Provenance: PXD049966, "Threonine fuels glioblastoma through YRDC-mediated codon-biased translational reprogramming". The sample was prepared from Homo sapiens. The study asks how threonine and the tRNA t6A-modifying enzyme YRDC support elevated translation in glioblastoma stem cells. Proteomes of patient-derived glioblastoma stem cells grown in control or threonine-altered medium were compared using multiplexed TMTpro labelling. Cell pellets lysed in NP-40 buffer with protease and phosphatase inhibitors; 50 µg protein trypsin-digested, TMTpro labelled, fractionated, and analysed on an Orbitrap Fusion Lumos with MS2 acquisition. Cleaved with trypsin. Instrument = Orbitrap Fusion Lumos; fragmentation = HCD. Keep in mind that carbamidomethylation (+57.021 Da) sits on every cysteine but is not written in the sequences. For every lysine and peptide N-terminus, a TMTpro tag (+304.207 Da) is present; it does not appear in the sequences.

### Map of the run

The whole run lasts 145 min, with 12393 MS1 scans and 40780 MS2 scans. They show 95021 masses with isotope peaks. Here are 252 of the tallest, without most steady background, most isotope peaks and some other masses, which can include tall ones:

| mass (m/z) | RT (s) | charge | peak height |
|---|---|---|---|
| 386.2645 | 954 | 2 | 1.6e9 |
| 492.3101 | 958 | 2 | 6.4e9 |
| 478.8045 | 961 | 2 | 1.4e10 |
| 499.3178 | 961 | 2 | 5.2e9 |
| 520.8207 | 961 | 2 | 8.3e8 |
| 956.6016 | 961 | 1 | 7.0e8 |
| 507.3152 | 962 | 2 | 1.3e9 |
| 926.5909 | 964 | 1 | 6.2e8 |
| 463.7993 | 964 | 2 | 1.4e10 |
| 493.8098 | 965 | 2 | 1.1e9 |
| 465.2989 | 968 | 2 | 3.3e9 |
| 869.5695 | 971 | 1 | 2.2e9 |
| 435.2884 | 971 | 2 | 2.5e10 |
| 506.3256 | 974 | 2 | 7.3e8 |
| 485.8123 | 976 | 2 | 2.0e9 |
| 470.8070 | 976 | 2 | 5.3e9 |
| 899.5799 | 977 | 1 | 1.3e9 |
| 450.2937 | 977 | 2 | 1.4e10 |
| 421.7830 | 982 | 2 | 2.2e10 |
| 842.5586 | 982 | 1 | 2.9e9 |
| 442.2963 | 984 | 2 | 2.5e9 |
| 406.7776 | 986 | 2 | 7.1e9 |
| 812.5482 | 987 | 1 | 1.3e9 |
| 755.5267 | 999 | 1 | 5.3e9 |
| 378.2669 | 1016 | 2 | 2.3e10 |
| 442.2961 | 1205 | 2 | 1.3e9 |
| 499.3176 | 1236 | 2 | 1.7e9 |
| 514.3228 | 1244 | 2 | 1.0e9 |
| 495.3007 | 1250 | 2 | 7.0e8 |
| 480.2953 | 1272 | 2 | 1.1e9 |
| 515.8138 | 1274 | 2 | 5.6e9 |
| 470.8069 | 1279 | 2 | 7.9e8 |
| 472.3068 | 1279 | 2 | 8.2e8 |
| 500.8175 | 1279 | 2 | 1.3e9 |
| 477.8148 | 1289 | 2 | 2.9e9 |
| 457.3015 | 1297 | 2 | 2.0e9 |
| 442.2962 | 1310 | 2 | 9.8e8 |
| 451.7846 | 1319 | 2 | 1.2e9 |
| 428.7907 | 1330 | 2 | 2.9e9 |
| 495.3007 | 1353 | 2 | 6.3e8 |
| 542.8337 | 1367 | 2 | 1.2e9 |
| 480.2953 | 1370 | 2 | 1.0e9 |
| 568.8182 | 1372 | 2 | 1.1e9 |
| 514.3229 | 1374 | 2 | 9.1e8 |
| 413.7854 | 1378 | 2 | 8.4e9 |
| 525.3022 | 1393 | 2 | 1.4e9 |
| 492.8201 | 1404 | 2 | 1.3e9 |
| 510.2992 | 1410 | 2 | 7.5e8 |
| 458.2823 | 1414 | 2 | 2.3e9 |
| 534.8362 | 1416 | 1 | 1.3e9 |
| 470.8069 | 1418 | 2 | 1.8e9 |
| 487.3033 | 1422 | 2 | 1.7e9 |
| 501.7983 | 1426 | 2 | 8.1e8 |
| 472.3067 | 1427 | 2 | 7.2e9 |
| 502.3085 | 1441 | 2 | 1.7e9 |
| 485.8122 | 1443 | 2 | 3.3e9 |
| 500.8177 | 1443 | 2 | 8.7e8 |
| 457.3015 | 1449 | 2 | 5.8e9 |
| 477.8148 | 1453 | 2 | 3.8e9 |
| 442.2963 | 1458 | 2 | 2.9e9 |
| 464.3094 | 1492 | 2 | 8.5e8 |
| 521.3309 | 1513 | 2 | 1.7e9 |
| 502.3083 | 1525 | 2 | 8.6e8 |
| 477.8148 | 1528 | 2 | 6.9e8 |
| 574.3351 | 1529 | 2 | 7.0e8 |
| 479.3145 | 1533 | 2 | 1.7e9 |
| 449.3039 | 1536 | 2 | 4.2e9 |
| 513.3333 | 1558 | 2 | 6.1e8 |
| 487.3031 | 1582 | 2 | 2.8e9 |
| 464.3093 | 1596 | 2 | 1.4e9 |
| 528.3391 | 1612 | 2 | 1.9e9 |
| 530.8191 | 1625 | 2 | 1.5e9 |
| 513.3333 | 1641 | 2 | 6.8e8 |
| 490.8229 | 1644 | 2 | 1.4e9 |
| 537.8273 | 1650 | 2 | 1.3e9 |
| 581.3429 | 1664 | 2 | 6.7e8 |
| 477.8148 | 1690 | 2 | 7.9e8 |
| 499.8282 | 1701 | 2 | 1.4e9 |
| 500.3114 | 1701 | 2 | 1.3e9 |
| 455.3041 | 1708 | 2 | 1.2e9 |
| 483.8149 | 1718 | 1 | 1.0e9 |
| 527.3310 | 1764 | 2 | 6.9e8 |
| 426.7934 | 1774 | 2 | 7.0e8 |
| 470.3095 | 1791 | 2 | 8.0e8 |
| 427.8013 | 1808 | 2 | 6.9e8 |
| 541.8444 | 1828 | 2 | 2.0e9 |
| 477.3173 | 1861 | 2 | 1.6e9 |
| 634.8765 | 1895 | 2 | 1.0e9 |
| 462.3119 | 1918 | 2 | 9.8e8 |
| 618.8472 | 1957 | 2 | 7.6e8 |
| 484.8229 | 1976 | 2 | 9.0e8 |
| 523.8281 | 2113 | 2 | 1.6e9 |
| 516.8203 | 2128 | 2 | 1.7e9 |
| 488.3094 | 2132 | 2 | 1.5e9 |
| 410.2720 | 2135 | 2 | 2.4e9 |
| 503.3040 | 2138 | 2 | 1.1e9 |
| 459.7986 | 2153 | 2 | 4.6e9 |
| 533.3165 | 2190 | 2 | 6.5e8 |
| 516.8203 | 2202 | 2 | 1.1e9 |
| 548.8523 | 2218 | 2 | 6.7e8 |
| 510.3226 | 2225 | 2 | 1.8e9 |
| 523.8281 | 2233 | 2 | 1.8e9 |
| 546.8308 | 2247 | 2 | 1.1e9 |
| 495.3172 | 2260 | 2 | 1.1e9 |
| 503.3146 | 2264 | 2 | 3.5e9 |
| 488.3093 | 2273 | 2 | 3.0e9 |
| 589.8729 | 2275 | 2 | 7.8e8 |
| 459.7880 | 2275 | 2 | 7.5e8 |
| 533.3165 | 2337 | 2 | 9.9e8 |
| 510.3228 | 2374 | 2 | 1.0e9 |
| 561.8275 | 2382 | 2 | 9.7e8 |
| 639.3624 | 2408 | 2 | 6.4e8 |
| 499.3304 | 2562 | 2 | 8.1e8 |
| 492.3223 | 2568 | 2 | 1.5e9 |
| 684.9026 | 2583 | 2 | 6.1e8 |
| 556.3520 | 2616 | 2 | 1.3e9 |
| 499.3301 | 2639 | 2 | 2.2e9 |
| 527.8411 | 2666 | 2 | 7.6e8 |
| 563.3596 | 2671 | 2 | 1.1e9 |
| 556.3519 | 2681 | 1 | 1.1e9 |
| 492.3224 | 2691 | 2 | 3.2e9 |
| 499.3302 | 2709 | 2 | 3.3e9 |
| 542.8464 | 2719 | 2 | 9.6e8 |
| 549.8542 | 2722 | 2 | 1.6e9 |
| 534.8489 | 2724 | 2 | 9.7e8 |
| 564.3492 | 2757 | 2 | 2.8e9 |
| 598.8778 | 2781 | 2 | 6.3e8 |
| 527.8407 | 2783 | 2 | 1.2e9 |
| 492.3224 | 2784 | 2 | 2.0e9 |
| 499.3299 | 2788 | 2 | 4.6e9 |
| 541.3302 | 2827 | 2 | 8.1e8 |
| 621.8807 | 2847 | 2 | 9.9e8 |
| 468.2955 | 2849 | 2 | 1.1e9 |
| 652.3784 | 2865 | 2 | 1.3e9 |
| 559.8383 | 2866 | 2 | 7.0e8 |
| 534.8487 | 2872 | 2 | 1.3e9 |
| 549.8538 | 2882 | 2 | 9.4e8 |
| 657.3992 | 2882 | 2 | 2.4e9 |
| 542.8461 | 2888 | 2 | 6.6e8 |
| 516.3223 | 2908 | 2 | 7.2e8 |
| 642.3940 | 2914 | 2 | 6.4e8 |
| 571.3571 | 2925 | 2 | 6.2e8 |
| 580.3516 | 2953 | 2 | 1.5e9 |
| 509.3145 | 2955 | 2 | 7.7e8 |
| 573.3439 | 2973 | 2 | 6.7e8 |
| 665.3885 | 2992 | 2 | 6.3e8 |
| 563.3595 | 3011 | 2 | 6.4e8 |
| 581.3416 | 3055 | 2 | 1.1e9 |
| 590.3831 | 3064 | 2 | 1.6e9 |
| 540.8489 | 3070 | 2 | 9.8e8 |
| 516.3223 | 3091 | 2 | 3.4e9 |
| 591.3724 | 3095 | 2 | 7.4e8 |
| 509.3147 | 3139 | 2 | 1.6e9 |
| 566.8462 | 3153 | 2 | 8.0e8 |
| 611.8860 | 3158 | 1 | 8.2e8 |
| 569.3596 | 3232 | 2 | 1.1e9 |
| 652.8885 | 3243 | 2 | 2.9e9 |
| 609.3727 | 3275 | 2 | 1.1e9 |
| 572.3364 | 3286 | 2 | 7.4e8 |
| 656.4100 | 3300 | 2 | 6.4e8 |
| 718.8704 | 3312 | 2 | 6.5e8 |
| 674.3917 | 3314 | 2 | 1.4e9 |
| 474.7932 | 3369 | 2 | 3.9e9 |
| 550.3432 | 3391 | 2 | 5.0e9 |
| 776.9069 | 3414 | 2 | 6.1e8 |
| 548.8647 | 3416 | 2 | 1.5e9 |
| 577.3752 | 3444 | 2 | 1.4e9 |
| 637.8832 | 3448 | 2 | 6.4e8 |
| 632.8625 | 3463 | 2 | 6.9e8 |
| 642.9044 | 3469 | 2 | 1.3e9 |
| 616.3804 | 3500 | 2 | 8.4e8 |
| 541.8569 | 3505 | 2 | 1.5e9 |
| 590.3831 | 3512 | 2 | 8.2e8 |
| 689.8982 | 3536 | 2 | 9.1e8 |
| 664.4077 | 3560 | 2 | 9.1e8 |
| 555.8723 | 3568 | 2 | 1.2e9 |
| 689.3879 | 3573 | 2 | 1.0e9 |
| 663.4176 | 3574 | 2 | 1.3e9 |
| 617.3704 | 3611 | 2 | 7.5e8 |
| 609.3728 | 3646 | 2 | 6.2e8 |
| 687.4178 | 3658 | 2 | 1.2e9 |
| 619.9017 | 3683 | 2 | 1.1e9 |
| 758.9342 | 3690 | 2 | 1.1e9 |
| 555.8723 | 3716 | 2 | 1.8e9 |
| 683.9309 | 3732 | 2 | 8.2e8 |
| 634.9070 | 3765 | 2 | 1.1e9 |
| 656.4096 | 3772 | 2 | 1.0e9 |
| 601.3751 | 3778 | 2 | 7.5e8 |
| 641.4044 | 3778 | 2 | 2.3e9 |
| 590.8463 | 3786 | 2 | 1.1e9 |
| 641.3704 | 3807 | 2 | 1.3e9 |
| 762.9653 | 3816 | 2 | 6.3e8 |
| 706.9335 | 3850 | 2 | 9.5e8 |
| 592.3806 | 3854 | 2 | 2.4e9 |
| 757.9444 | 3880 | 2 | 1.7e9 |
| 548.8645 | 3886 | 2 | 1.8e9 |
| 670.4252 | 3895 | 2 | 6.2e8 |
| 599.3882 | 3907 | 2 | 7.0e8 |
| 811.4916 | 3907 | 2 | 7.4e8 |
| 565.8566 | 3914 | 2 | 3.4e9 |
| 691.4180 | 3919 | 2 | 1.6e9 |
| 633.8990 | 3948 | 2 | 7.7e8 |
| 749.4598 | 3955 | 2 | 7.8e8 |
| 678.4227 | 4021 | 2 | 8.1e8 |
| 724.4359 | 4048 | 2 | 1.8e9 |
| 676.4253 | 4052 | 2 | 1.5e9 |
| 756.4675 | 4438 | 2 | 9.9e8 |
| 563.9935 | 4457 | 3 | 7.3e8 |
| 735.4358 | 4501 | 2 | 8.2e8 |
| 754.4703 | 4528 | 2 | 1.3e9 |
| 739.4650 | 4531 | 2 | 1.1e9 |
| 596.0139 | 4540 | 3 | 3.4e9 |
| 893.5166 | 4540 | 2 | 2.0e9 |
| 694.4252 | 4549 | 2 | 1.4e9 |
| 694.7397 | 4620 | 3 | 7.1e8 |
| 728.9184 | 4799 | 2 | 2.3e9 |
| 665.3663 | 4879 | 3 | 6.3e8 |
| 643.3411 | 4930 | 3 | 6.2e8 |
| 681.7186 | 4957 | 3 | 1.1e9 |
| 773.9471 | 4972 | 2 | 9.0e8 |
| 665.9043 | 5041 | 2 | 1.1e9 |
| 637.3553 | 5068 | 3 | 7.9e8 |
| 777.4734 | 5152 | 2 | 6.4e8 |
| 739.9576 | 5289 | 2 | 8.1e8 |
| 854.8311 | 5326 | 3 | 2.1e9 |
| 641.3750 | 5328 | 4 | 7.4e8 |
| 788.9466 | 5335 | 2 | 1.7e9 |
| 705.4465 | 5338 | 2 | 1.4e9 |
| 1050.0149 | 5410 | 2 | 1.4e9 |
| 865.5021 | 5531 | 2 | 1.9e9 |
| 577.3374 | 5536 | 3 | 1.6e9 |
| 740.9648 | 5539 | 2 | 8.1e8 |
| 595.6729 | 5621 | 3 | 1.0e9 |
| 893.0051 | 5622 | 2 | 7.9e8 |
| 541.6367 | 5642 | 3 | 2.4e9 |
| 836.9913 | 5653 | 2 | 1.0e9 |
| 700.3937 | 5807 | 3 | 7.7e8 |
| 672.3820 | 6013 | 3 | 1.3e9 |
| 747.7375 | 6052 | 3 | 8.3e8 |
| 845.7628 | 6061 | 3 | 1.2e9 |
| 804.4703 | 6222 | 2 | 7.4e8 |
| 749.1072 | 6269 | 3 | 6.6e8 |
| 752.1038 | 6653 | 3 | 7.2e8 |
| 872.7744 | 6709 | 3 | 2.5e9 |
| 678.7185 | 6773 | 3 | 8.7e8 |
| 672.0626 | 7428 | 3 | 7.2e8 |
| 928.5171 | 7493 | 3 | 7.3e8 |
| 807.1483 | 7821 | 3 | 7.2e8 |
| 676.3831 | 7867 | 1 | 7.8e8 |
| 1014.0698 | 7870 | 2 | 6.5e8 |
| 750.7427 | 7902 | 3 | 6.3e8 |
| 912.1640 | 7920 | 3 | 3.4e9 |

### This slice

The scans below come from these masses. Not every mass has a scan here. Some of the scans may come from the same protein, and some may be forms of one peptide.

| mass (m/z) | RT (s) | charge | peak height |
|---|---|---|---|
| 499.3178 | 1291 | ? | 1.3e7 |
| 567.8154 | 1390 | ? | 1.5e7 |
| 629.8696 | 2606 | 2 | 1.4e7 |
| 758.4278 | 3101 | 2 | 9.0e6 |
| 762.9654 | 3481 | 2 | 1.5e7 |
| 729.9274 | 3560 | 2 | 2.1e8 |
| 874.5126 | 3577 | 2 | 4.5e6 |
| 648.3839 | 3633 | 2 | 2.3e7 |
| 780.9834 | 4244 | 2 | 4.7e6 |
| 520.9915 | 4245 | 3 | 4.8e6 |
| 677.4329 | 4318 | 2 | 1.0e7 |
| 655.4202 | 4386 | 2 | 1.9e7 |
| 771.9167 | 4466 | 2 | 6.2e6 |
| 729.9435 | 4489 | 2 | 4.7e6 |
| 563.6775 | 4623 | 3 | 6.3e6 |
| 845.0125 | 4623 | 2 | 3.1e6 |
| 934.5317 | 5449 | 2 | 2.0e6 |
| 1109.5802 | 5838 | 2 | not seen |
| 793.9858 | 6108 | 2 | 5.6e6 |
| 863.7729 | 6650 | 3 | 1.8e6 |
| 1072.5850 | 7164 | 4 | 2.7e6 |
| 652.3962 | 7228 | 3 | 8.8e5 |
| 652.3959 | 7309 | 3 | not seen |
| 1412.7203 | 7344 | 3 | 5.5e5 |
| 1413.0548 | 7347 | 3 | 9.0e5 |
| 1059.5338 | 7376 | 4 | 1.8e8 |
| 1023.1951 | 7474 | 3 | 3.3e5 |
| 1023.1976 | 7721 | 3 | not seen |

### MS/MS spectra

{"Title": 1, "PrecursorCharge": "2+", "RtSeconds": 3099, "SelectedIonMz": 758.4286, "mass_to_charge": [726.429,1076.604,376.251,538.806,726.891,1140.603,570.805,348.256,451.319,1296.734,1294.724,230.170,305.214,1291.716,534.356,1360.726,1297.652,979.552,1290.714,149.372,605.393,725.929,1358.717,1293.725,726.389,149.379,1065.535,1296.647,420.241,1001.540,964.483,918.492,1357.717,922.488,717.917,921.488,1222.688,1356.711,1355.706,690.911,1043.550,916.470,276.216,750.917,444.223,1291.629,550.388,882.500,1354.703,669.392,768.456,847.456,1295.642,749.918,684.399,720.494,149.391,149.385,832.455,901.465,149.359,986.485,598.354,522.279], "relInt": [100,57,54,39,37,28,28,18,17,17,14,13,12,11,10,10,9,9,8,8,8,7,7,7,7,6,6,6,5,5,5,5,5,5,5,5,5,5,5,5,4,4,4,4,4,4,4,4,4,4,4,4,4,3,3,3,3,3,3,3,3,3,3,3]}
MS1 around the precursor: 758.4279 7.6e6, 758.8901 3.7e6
Ranked matches:
1) APPNYAM(ox)K (high)
Fragment matches:
- 451.319: y1
- 598.354: y2
- 669.392: y3
- 832.455: y4
- 1043.550: y6
- 522.279: y6(2+)
- 1140.603: y7
- 570.805: y7(2+)
- 376.251: b1
- 684.399: b4
- 847.456: b5
- 918.492: b6
- 1065.535: b7
- 534.356: y2-64
- 605.393: y3-64
- 768.456: y4-64
- 882.500: y5-64
- 979.552: y6-64
- 1076.604: y7-64
- 538.806: y7-64(2+)
- 901.465: b6-17
- 1001.540: b7-64
- 348.256: a1
- 726.429: p-64(2+)
- 749.918: p-17(2+)
- 305.214: intact tag

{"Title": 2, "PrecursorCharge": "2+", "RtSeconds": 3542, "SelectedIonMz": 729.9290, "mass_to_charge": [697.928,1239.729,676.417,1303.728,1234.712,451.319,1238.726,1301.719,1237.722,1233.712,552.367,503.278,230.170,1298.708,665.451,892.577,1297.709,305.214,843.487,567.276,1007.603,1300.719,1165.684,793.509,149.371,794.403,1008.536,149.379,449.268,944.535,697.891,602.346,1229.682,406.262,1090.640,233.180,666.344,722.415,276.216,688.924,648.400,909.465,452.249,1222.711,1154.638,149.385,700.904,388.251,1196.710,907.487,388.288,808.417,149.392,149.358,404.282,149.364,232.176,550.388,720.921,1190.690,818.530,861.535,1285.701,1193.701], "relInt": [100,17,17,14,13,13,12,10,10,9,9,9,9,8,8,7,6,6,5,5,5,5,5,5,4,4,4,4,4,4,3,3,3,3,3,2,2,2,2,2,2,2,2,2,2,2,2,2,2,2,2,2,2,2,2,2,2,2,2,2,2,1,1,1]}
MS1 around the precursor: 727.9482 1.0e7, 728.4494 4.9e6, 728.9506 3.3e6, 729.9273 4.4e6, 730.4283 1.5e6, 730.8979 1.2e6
Ranked matches:
1) M(ox)DVQLTK (high)
Fragment matches:
- 451.319: y1
- 552.367: y2
- 665.451: y3
- 793.509: y4
- 892.577: y5
- 1007.603: y6
- 452.249: b1
- 567.276: b2
- 666.344: b3
- 794.403: b4
- 907.487: b5
- 1008.536: b6
- 388.251: y4-18(2+)
- 503.278: b2-64
- 602.346: b3-64
- 843.487: b5-64
- 944.535: b6-64
- 697.928: p-64(2+)
- 720.921: p-18(2+)
- 305.214: intact tag

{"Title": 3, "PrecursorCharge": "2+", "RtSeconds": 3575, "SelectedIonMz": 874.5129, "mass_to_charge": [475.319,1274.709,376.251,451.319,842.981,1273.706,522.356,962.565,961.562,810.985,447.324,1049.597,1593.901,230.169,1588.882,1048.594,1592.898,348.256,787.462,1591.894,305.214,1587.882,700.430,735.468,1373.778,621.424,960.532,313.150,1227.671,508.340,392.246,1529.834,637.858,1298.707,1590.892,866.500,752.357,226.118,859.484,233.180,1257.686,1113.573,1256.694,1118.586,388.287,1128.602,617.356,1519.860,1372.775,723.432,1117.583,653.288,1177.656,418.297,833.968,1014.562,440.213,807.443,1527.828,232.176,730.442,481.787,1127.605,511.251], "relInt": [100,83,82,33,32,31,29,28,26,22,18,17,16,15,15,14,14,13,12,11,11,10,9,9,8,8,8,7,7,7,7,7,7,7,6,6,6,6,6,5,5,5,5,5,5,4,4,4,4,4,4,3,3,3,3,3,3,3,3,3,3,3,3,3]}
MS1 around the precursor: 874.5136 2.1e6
Ranked matches:
1) AVPQSPENVAK (high)
Fragment matches:
- 451.319: y1
- 522.356: y2
- 621.424: y3
- 735.468: y4
- 961.562: y6
- 1048.594: y7
- 1273.706: y9
- 1372.775: y10
- 376.251: b1
- 475.319: b2
- 700.430: b4
- 787.462: b5
- 1127.605: b8
- 866.500: b6-18
- 348.256: a1
- 447.324: a2
- 226.118: PQ internal
- 313.150: PQS internal
- 440.213: PENV internal
- 511.251: PENVA internal
- 653.288: PQSPEN internal
- 305.214: intact tag
- 962.565: y6 iso1
- 1049.597: y7 iso1
Apparently also in the isolation window: SPGALETPSAAGSQGNTASQGK [z=3] - y2 508.340, b4 617.356, y4 723.432, b5 730.442, b6 859.484, b7 960.532

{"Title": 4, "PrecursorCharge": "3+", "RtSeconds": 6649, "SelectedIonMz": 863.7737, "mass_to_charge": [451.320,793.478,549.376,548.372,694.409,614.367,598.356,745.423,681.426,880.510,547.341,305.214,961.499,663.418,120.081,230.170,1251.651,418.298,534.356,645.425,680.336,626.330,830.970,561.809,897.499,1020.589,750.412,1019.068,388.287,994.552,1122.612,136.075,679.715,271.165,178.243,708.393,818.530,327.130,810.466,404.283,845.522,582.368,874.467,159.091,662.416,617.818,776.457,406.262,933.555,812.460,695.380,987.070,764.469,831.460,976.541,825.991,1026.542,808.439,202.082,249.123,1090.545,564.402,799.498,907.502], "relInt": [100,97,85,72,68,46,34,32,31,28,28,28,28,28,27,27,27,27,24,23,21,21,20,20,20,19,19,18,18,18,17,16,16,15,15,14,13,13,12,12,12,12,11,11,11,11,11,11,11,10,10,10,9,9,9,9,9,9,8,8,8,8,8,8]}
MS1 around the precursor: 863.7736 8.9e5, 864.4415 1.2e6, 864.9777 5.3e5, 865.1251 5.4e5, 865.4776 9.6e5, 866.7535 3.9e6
Ranked matches:
1) LEFVSNQEFTESEFM(ox)K (high)
Fragment matches:
- 451.320: y1
- 598.356: y2
- 745.423: y3
- 874.467: y4
- 961.499: y5
- 1090.545: y6
- 418.298: b1
- 547.341: b2
- 694.409: b3
- 793.478: b4
- 880.510: b5
- 994.552: b6
- 1122.612: b7
- 1251.651: b8
- 534.356: y2-64
- 681.426: y3-64
- 810.466: y4-64
- 897.499: y5-64
- 1026.542: y6-64
- 976.541: b6-18
- 120.081: immonium F
- 305.214: intact tag

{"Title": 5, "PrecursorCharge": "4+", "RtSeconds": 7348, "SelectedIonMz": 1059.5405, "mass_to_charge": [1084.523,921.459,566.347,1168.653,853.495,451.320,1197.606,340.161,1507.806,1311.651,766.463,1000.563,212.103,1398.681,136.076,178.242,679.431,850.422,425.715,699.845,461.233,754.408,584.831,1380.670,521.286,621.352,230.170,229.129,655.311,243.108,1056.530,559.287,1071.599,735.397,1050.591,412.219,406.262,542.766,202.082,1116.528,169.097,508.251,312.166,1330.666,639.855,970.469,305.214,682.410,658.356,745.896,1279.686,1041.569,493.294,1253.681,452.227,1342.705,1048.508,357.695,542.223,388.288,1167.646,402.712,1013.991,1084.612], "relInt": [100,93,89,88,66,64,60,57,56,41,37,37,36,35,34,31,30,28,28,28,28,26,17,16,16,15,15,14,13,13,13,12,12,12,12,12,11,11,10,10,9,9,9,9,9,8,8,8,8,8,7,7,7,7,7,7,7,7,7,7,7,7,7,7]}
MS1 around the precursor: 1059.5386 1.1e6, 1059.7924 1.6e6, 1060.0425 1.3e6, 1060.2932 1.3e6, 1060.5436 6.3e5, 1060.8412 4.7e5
Ranked matches:
1) TSQNDAYLNSPSLNFVTDNQTLPNQPAFSSIDK (high)
Fragment matches:
- 451.320: y1
- 566.347: y2
- 679.431: y3
- 766.463: y4
- 853.495: y5
- 1000.563: y6
- 1071.599: y7
- 1168.653: y8
- 584.831: y8(2+)
- 1507.806: y11
- 754.408: y11(2+)
- 406.262: b1
- 493.294: b2
- 621.352: b3
- 735.397: b4
- 850.422: b5
- 921.459: b6
- 1084.523: b7
- 1197.606: b8
- 1311.651: b9
- 1398.681: b10
- 1279.686: y9-17
- 639.855: y9-18(2+)
- 745.896: y11-17(2+)
- 1380.670: b10-18
- 1056.530: a7
- 169.097: PA internal
- 202.082: NS internal
- 212.103: PN internal
- 243.108: QN internal
- 340.161: PNQ internal
- 412.219: LNSP internal
- 508.251: PNQPA internal
- 559.287: PSLNF internal
- 658.356: PSLNFV internal
- 136.076: immonium Y
- 305.214: intact tag

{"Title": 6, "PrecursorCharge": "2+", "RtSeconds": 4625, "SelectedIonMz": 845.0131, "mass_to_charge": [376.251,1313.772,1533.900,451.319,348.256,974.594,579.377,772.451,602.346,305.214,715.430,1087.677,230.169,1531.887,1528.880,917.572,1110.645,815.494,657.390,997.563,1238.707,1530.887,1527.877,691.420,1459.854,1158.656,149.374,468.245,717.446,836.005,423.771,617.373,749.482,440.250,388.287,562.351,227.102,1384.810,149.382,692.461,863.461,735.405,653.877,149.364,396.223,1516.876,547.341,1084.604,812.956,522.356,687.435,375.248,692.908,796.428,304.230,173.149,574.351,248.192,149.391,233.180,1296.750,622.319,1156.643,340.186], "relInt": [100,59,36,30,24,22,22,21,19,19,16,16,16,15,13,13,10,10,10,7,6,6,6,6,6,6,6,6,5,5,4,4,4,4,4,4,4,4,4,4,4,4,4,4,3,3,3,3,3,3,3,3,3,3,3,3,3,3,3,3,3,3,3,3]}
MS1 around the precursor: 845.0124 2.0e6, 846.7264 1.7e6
Ranked matches:
1) APELGAPGIQK (high)
Fragment matches:
- 451.319: y1
- 579.377: y2
- 692.461: y3
- 749.482: y4
- 423.771: y5(2+)
- 917.572: y6
- 974.594: y7
- 1087.677: y8
- 1313.772: y10
- 657.390: y10(2+)
- 376.251: b1
- 602.346: b3
- 715.430: b4
- 772.451: b5
- 997.563: b8
- 1110.645: b9
- 1238.707: b10
- 562.351: y2-17
- 1296.750: y10-17
- 348.256: a1
- 574.351: a3
- 687.435: a4
- 836.005: p-18(2+)
- 227.102: PE internal
- 340.186: PEL internal
- 396.223: PGIQ internal
- 468.245: PELGA internal
- 305.214: intact tag

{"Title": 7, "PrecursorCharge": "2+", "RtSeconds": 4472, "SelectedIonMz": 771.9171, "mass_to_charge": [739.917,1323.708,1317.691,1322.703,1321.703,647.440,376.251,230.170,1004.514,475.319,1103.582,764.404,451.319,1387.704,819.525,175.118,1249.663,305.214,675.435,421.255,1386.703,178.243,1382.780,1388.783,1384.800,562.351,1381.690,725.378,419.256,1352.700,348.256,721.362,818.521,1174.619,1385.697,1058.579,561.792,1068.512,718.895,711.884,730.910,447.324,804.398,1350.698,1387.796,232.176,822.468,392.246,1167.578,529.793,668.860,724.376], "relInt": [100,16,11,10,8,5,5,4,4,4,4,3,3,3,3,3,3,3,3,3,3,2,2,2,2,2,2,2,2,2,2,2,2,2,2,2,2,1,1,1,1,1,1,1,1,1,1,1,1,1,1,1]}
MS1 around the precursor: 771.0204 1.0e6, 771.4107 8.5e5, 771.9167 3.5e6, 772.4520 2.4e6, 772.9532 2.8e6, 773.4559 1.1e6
Ranked matches:
1) AVSIM(ox)GNEVFR (fairly high)
Fragment matches:
- 175.118: y1
- 421.255: y3
- 721.362: y6
- 1068.512: y9
- 1167.578: y10
- 376.251: b1
- 475.319: b2
- 562.351: b3
- 675.435: b4
- 822.468: b5
- 804.398: y7-64
- 1004.514: y9-64
- 1103.582: y10-64
- 1058.579: b8-64
- 1350.698: b10-18
- 348.256: a1
- 447.324: a2
- 647.440: a4
- 739.917: p-64(2+)
- 305.214: intact tag

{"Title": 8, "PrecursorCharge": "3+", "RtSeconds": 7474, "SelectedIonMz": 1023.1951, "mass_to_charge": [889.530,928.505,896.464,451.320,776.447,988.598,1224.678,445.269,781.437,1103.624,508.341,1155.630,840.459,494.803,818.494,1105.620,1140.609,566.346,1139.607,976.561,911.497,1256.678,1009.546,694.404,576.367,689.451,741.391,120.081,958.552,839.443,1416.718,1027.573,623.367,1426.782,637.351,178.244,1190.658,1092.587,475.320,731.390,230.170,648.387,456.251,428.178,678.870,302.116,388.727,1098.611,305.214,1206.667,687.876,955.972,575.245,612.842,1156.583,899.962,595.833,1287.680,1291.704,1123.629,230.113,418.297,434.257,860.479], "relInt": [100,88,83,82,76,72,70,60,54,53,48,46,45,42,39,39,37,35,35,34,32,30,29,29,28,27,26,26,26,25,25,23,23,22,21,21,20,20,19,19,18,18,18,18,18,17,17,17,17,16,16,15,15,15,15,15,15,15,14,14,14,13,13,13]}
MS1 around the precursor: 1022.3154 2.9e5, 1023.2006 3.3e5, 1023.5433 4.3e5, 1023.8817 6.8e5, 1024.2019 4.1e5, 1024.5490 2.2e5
Ranked matches:
1) AVTLEASFTPDSQFIM(ox)IGSEDGK (high)
Fragment matches:
- 451.320: y1
- 508.341: y2
- 623.367: y3
- 839.443: y5
- 896.464: y6
- 1009.546: y7
- 1156.583: y8
- 475.320: b2
- 576.367: b3
- 689.451: b4
- 818.494: b5
- 889.530: b6
- 976.561: b7
- 1123.629: b8
- 1224.678: b9
- 1092.587: y8-64
- 958.552: b7-18
- 1105.620: b8-18
- 1206.667: b9-18
- 428.178: PDSQ internal
- 575.245: PDSQF internal
- 120.081: immonium F
- 305.214: intact tag

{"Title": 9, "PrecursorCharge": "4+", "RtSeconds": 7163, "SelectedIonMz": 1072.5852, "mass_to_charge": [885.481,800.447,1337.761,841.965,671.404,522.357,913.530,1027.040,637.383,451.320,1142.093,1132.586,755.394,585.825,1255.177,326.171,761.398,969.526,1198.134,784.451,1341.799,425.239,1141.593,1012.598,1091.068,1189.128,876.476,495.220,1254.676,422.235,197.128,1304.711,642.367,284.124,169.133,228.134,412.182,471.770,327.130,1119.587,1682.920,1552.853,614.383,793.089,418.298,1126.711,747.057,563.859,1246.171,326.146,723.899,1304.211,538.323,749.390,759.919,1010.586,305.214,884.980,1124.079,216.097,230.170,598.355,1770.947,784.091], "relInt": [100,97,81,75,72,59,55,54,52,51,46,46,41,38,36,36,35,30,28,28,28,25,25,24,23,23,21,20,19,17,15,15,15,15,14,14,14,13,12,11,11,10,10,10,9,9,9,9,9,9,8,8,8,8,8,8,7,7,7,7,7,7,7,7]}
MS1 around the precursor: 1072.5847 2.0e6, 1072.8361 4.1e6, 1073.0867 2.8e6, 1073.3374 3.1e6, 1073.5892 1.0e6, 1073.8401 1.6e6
Ranked matches:
1) IKFETNPEDSPADQTLIVQSQPVEVIYDAK (high)
Fragment matches:
- 451.320: y1
- 522.357: y2
- 637.383: y3
- 800.447: y4
- 913.530: y5
- 1012.598: y6
- 1337.761: y9
- 1552.853: y11
- 418.298: b1
- 1126.711: b4
- 563.859: b4(2+)
- 614.383: b5(2+)
- 1341.799: b6
- 671.404: b6(2+)
- 784.451: b8(2+)
- 1682.920: b9
- 841.965: b9(2+)
- 885.481: b10(2+)
- 969.526: b12(2+)
- 1027.040: b13(2+)
- 1091.068: b14(2+)
- 1141.593: b15(2+)
- 1198.134: b16(2+)
- 1254.676: b17(2+)
- 1304.211: b18(2+)
- 876.476: b10-18(2+)
- 1132.586: b15-18(2+)
- 1189.128: b16-18(2+)
- 1246.171: b17-17(2+)
- 169.133: PV-28 internal
- 197.128: PV internal
- 216.097: TN internal
- 228.134: VQ internal
- 284.124: PAD internal
- 326.171: PVE internal
- 412.182: PADQ internal
- 425.239: PVEV internal
- 538.323: PVEVI internal
- 305.214: intact tag
- 1142.093: b15(2+) iso1
- 1255.177: b17(2+) iso1
- 1304.711: b18(2+) iso1

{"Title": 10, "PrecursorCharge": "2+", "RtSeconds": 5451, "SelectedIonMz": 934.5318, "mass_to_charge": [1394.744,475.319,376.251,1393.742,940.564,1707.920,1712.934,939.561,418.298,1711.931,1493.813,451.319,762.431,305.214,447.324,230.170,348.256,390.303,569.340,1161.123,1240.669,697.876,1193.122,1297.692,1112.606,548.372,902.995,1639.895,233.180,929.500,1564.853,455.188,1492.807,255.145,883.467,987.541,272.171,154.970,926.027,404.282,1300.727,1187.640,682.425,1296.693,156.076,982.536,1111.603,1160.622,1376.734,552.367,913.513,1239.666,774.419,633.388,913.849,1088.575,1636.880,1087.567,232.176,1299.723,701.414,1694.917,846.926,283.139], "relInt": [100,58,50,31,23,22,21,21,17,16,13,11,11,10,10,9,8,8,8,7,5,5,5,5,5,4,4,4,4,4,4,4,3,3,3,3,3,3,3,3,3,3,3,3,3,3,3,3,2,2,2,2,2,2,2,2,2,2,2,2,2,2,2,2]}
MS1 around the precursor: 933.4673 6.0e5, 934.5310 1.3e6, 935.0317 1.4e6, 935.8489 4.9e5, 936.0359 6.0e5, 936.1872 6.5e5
Ranked matches:
1) AVPGGAGDASVLPSLPR (high)
Fragment matches:
- 272.171: y2
- 569.340: y5
- 682.425: y6
- 939.561: y9
- 1111.603: y11
- 1239.666: y13
- 1296.693: y14
- 1393.742: y15
- 1492.807: y16
- 376.251: b1
- 475.319: b2
- 929.500: b8
- 1087.567: b10
- 1299.723: b12
- 255.145: y2-17
- 348.256: a1
- 447.324: a2
- 283.139: PGGA internal
- 455.188: PGGAGD internal
- 305.214: intact tag
- 940.564: y9 iso1
- 1088.575: b10 iso1
- 1300.727: b12 iso1

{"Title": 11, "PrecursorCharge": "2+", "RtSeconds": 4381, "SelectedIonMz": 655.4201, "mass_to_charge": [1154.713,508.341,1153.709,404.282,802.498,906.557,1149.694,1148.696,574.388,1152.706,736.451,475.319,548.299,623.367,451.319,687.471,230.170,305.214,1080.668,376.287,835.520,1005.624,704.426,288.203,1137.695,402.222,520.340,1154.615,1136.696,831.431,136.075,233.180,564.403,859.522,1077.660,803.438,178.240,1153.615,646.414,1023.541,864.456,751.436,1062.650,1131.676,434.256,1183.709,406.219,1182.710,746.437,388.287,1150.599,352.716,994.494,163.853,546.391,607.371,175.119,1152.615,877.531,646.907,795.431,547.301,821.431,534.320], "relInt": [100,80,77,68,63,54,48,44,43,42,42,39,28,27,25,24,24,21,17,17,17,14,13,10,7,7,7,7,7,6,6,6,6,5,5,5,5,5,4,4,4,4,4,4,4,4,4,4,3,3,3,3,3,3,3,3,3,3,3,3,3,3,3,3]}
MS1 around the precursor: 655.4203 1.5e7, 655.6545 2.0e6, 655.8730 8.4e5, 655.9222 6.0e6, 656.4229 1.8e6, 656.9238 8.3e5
Ranked matches:
1) VAVLDGK (high)
Fragment matches:
- 451.319: y1
- 508.341: y2
- 623.367: y3
- 736.451: y4
- 835.520: y5
- 906.557: y6
- 404.282: b1
- 475.319: b2
- 574.388: b3
- 687.471: b4
- 802.498: b5
- 859.522: b6
- 376.287: a1
- 546.391: a3
- 646.414: p-18(2+)
- 646.907: p-17(2+)
- 305.214: intact tag

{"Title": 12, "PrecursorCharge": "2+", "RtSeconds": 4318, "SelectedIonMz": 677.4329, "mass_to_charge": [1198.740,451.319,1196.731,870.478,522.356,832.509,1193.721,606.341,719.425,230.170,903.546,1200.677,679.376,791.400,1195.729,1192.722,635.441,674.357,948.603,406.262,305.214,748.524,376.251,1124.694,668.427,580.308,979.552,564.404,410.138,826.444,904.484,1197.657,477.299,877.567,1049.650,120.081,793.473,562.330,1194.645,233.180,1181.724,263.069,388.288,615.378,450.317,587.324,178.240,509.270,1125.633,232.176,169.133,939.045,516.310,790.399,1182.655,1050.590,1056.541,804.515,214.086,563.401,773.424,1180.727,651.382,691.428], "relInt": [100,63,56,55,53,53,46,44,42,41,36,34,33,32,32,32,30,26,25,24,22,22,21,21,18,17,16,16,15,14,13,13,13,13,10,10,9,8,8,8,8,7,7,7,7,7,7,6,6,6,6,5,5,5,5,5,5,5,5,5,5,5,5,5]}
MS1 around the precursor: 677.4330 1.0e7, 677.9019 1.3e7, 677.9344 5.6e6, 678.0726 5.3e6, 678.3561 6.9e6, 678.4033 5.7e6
Ranked matches:
1) TAELLAK (high)
Fragment matches:
- 451.319: y1
- 522.356: y2
- 635.441: y3
- 748.524: y4
- 877.567: y5
- 948.603: y6
- 406.262: b1
- 477.299: b2
- 606.341: b3
- 719.425: b4
- 832.509: b5
- 903.546: b6
- 691.428: a4
- 804.515: a5
- 668.427: p-18(2+)
- 305.214: intact tag

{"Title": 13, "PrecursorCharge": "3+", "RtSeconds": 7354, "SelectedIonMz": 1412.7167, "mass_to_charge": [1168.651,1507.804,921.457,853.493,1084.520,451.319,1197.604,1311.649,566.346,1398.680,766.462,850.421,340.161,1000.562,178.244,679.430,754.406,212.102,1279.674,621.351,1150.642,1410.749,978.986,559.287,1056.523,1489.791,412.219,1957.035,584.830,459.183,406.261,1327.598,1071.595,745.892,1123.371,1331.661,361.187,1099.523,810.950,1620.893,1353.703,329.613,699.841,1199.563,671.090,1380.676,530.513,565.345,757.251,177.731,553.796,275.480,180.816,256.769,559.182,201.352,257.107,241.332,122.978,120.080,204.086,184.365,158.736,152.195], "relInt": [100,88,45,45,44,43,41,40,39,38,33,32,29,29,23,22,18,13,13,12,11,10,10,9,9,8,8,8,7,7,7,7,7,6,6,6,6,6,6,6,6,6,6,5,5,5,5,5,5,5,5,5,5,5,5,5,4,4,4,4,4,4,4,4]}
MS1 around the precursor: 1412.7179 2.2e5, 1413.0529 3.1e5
Ranked matches:
1) TSQNDAYLNSPSLNFVTDNQTLPNQPAFSSIDK picked at isotope +1 (fairly high)
2) TSQNDAYLNSPSLNFVTDN(deam)QTLPNQPAFSSIDK (very low)
Fragment matches, taking the likeliest candidate:
- 451.319: y1
- 566.346: y2
- 679.430: y3
- 766.462: y4
- 853.493: y5
- 1000.562: y6
- 1071.595: y7
- 1168.651: y8
- 584.830: y8(2+)
- 1410.749: y10
- 1507.804: y11
- 754.406: y11(2+)
- 1620.893: y12
- 810.950: y12(2+)
- 406.261: b1
- 621.351: b3
- 850.421: b5
- 921.457: b6
- 1084.520: b7
- 1197.604: b8
- 1311.649: b9
- 1398.680: b10
- 1150.642: y8-18
- 1279.674: y9-17
- 1489.791: y11-18
- 745.892: y11-17(2+)
- 1380.676: b10-18
- 1056.523: a7
- 212.102: PN internal
- 340.161: PNQ internal
- 361.187: NFV internal
- 412.219: LNSP internal
- 459.183: TDNQ internal
- 559.287: PSLNF internal
- 120.080: immonium F

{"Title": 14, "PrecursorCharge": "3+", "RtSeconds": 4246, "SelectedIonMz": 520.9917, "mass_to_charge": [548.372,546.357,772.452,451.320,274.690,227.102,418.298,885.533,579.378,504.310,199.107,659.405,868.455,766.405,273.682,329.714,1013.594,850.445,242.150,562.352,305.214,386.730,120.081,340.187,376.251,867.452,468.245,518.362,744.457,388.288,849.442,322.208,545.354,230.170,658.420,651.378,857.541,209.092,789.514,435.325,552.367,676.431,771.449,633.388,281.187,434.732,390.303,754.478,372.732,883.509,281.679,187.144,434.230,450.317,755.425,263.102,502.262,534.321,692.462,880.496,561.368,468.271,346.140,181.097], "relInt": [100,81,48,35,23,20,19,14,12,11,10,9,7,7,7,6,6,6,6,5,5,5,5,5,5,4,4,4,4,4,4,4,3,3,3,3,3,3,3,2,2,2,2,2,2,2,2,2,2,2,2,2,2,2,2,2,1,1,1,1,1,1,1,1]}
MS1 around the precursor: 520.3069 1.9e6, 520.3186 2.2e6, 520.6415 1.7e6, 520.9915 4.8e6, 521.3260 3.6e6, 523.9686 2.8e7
Ranked matches:
1) LQPELQPK (high)
Fragment matches:
- 451.320: y1
- 548.372: y2
- 274.690: y2(2+)
- 676.431: y3
- 789.514: y4
- 418.298: b1
- 546.357: b2
- 772.452: b4
- 885.533: b5
- 1013.594: b6
- 658.420: y3-18
- 659.405: y3-17
- 755.425: b4-17
- 390.303: a1
- 518.362: a2
- 744.457: a4
- 857.541: a5
- 199.107: PE-28 internal
- 209.092: PE-18 internal
- 227.102: PE internal
- 242.150: LQ internal
- 340.187: PEL internal
- 468.245: QPEL internal
- 305.214: intact tag

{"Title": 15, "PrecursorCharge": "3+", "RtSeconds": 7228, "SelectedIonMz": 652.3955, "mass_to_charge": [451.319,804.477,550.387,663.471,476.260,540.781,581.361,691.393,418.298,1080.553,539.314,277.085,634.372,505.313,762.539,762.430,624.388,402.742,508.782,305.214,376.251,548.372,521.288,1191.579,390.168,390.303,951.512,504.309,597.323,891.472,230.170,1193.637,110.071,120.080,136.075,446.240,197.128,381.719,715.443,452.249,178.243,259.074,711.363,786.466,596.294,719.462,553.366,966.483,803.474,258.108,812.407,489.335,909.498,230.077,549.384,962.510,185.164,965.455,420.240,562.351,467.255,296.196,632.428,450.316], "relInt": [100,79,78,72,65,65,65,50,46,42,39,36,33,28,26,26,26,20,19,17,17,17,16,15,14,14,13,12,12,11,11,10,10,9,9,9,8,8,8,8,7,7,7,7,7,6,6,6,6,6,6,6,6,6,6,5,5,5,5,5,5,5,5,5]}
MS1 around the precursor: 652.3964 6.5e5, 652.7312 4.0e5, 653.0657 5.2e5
Ranked matches:
1) ISGEIM(ox)ELVLVK (high)
Fragment matches:
- 451.319: y1
- 550.387: y2
- 663.471: y3
- 762.539: y4
- 418.298: b1
- 562.351: b3
- 691.393: b4
- 804.477: b5
- 951.512: b6
- 1080.553: b7
- 1193.637: b8
- 624.388: y8-17(2+)
- 786.466: b5-18
- 390.303: a1
- 259.074: M(ox)E-18 internal
- 277.085: M(ox)E internal
- 390.168: EIM(ox) internal
- 305.214: intact tag

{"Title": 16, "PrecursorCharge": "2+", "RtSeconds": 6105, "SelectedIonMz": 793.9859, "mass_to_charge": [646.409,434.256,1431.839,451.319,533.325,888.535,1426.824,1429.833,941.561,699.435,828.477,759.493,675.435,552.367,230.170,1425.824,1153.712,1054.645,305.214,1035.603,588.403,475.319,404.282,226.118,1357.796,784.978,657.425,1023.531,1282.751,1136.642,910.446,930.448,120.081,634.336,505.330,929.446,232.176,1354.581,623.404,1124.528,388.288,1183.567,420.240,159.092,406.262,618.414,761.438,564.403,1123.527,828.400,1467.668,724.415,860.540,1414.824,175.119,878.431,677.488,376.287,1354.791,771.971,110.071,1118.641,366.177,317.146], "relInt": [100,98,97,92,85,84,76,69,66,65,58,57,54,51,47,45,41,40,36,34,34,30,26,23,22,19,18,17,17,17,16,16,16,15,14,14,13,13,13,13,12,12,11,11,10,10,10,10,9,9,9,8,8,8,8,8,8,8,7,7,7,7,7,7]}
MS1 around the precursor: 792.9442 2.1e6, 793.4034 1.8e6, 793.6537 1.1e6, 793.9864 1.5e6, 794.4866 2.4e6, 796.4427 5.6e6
Ranked matches:
1) EVILEFTK (high)
Fragment matches:
- 451.319: y1
- 552.367: y2
- 699.435: y3
- 828.477: y4
- 941.561: y5
- 1054.645: y6
- 1153.712: y7
- 434.256: b1
- 533.325: b2
- 646.409: b3
- 759.493: b4
- 888.535: b5
- 1035.603: b6
- 1136.642: b7
- 1118.641: b7-18
- 406.262: a1
- 505.330: a2
- 618.414: a3
- 860.540: a5
- 784.978: p-18(2+)
- 120.081: immonium F
- 305.214: intact tag
Apparently also in the isolation window: DVDFELIK [z=2] - y2 564.403, b3 634.336, y3 677.488, b5 910.446, b6 1023.531

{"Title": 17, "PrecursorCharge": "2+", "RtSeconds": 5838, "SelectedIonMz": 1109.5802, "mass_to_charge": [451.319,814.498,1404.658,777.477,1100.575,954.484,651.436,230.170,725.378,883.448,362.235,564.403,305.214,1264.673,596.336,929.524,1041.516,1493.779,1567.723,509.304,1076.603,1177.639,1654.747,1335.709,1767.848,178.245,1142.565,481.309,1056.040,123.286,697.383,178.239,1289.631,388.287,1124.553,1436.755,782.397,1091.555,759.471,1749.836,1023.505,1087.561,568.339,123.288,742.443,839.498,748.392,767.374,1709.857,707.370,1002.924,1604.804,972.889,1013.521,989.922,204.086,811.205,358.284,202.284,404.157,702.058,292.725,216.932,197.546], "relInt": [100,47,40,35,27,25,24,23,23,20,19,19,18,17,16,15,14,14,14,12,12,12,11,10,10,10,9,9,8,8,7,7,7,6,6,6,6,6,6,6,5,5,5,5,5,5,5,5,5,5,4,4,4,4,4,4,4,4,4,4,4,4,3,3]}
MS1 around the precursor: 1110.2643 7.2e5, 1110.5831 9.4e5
Ranked matches:
1) GFSEGTASTFDYSLK (high)
Fragment matches:
- 451.319: y1
- 564.403: y2
- 651.436: y3
- 814.498: y4
- 929.524: y5
- 1076.603: y6
- 1177.639: y7
- 1264.673: y8
- 1335.709: y9
- 1436.755: y10
- 1493.779: y11
- 1709.857: y13
- 362.235: b1
- 509.304: b2
- 596.336: b3
- 725.378: b4
- 782.397: b5
- 883.448: b6
- 954.484: b7
- 1041.516: b8
- 1142.565: b9
- 1289.631: b10
- 1404.658: b11
- 1567.723: b12
- 1654.747: b13
- 1767.848: b14
- 1604.804: y12-18
- 707.370: b4-18
- 1023.505: b8-18
- 1124.553: b9-18
- 1749.836: b14-18
- 481.309: a2
- 568.339: a3
- 697.383: a4
- 1013.521: a8
- 1100.575: p-18(2+)
- 305.214: intact tag

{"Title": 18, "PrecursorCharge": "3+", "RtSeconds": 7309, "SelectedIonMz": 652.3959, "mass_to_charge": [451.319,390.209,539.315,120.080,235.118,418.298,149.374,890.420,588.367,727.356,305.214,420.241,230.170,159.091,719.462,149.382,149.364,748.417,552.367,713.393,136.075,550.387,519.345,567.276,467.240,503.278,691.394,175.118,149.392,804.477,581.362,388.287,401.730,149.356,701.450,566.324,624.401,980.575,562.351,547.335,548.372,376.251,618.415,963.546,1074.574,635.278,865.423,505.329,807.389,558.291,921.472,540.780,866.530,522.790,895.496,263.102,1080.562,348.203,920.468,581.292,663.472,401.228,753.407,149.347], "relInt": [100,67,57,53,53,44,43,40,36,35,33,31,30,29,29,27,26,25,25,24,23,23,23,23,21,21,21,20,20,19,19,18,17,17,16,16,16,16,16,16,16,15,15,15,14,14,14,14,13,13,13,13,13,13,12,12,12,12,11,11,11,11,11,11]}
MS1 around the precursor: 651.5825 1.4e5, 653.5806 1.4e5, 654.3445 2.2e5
Same precursor as scan 15. Recurring here: scan 15's b1, b3, b4, b5, b7, y1, y2 and y3.
Ranked matches:
1) ISGEIM(ox)ELVLVK (high)
Fragment matches:
- 451.319: y1
- 550.387: y2
- 663.472: y3
- 418.298: b1
- 505.329: b2
- 562.351: b3
- 691.394: b4
- 804.477: b5
- 1080.562: b7
- 305.214: intact tag

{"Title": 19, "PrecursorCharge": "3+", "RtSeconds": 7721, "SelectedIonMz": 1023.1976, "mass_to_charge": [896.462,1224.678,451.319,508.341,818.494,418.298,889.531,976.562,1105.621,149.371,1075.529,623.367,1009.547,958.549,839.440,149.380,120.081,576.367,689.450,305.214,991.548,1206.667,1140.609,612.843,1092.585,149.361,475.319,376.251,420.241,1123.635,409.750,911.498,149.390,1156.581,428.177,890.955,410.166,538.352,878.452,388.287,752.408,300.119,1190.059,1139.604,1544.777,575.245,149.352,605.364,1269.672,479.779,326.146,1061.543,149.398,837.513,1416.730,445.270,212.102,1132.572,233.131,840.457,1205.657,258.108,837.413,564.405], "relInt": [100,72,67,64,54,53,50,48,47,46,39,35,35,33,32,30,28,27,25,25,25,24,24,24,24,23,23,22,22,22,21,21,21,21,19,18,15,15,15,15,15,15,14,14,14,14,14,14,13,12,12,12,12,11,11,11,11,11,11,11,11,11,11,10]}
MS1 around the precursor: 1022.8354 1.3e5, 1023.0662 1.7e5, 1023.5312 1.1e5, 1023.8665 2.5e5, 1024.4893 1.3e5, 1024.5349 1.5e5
The same precursor as scan 8, but 4 min later. Recurring here: that scan's b9, y1, y2, y3, y5, y6, y7 and y8.
Ranked matches:
1) AVTLEASFTPDSQFIM(ox)IGSEDGK (high)
Fragment matches:
- 451.319: y1
- 508.341: y2
- 623.367: y3
- 752.408: y4
- 839.440: y5
- 896.462: y6
- 1009.547: y7
- 1156.581: y8
- 1269.672: y9
- 1416.730: y10
- 1190.059: y19(2+)
- 376.251: b1
- 475.319: b2
- 576.367: b3
- 689.450: b4
- 818.494: b5
- 889.531: b6
- 976.562: b7
- 1123.635: b8
- 1224.678: b9
- 878.452: y6-18
- 1092.585: y8-64
- 958.549: b7-18
- 1105.621: b8-18
- 1206.667: b9-18
- 300.119: PDS internal
- 428.177: PDSQ internal
- 575.245: PDSQF internal
- 120.081: immonium F
- 305.214: intact tag

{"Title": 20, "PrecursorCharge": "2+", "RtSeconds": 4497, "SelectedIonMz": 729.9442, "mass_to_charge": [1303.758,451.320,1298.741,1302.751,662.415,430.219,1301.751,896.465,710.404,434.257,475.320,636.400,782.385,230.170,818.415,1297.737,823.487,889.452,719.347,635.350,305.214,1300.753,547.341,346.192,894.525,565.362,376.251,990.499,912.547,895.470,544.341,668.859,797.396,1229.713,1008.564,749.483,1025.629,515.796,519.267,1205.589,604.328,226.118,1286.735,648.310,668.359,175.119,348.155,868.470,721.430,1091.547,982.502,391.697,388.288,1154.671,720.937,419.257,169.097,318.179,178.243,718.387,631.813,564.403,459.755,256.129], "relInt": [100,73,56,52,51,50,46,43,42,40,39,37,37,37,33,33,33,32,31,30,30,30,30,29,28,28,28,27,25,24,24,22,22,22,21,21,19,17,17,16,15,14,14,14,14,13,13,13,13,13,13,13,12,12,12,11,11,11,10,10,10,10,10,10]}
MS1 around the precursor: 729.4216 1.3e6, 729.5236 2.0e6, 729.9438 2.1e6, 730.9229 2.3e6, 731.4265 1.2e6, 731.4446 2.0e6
Ranked matches:
1) ELYLANK (high)
Fragment matches:
- 451.320: y1
- 565.362: y2
- 636.400: y3
- 749.483: y4
- 912.547: y5
- 1025.629: y6
- 434.257: b1
- 547.341: b2
- 710.404: b3
- 823.487: b4
- 894.525: b5
- 1008.564: b6
- 720.937: p-18(2+)
- 721.430: p-17(2+)
- 305.214: intact tag

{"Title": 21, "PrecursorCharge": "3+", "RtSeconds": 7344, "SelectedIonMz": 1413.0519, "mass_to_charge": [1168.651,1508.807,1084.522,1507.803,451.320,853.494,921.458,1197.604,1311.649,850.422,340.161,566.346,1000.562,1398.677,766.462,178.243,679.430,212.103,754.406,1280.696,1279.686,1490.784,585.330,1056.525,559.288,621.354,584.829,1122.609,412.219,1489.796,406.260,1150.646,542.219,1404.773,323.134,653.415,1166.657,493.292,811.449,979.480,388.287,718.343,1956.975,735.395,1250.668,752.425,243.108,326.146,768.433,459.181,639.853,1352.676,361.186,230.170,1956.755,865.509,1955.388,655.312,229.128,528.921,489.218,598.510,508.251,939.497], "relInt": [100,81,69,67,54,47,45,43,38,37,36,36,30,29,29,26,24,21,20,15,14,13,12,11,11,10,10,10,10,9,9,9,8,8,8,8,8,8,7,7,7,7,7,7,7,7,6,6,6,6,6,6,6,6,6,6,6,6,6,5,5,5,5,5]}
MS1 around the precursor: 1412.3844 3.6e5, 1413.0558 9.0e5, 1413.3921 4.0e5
Ranked matches:
1) TSQNDAYLNSPSLNFVTDNQTLPNQPAFSSIDK picked at isotope +2 (fairly high)
Fragment matches:
- 451.320: y1
- 566.346: y2
- 679.430: y3
- 766.462: y4
- 853.494: y5
- 1000.562: y6
- 1168.651: y8
- 584.829: y8(2+)
- 1507.803: y11
- 754.406: y11(2+)
- 406.260: b1
- 493.292: b2
- 621.354: b3
- 735.395: b4
- 850.422: b5
- 921.458: b6
- 1084.522: b7
- 1197.604: b8
- 1311.649: b9
- 1398.677: b10
- 1956.975: b15
- 1150.646: y8-18
- 1279.686: y9-17
- 639.853: y9-18(2+)
- 1489.796: y11-18
- 1490.784: y11-17
- 1056.525: a7
- 212.103: PN internal
- 243.108: QN internal
- 340.161: PNQ internal
- 361.186: NFV internal
- 412.219: LNSP internal
- 459.181: TDNQ internal
- 508.251: PNQPA internal
- 559.288: PSLNF internal
- 585.330: y8(2+) iso1
- 1280.696: y9-17 iso1
- 1508.807: y11 iso1

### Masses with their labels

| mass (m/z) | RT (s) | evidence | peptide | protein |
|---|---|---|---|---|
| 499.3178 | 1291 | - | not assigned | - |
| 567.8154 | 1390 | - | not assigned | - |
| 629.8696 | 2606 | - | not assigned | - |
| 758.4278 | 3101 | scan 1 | APPNYAM(ox)K | RTF1 |
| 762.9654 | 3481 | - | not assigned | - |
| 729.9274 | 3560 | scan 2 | M(ox)DVQLTK | VPS13C |
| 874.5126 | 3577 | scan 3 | AVPQSPENVAK | VPS13C |
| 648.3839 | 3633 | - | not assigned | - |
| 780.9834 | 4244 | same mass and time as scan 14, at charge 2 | LQPELQPK | TIMELESS |
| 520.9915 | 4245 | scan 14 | LQPELQPK | TIMELESS |
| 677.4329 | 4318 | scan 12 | TAELLAK | RTF1 |
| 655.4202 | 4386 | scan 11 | VAVLDGK | WDR82 |
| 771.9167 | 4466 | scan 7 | AVSIM(ox)GNEVFR | VPS13C |
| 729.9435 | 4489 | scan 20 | ELYLANK | TIMELESS |
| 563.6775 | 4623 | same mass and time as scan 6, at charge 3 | APELGAPGIQK | TIMELESS |
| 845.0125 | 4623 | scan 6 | APELGAPGIQK | TIMELESS |
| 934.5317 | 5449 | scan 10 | AVPGGAGDASVLPSLPR | RMDN3 |
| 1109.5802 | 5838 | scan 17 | GFSEGTASTFDYSLK | VPS13C |
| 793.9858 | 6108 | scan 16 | EVILEFTK | VPS13C |
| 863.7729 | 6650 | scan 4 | LEFVSNQEFTESEFM(ox)K | RTF1 |
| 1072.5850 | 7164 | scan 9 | IKFETNPEDSPADQTLIVQSQPVEVIYDAK | VPS13C |
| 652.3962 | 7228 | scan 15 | ISGEIM(ox)ELVLVK | VPS13C |
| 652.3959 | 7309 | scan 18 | ISGEIM(ox)ELVLVK | VPS13C |
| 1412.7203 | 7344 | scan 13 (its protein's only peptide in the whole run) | TSQNDAYLNSPSLNFVTDNQTLPNQPAFSSIDK picked at isotope +1 | ZNF148 (rests on one peptide) |
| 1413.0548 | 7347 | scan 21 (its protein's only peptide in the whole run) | TSQNDAYLNSPSLNFVTDNQTLPNQPAFSSIDK picked at isotope +2 | ZNF148 (rests on one peptide) |
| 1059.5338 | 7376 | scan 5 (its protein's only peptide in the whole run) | TSQNDAYLNSPSLNFVTDNQTLPNQPAFSSIDK | ZNF148 (rests on one peptide) |
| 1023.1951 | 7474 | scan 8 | AVTLEASFTPDSQFIM(ox)IGSEDGK | WDR82 |
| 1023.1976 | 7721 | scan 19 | AVTLEASFTPDSQFIM(ox)IGSEDGK | WDR82 |

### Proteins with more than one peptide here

- Scans 1, 4 and 12: 3 peptides of RNA polymerase-associated protein RTF1 homolog (RTF1, Q92541). These scans cover residues 296-302, 439-454 and 505-512 of its 710 residues.
- Scans 2, 3, 7, 9, 15, 16, 17 and 18: 7 peptides of Intermembrane lipid transfer protein VPS13C (VPS13C, Q709C8). These scans cover residues 610-639, 919-926, 1146-1156, 1292-1298, 2067-2077, 2405-2419 and 2706-2717 of its 3753 residues.
- Scans 6, 14 and 20: 3 peptides of Protein timeless homolog (TIMELESS, Q9UNS1). These scans cover residues 832-838, 1107-1114 and 1186-1196 of its 1208 residues.
- Scans 8, 11 and 19: 2 peptides of WD repeat-containing protein 82 (WDR82, Q6UXN9). These scans cover residues 240-262 and 274-280 of its 313 residues.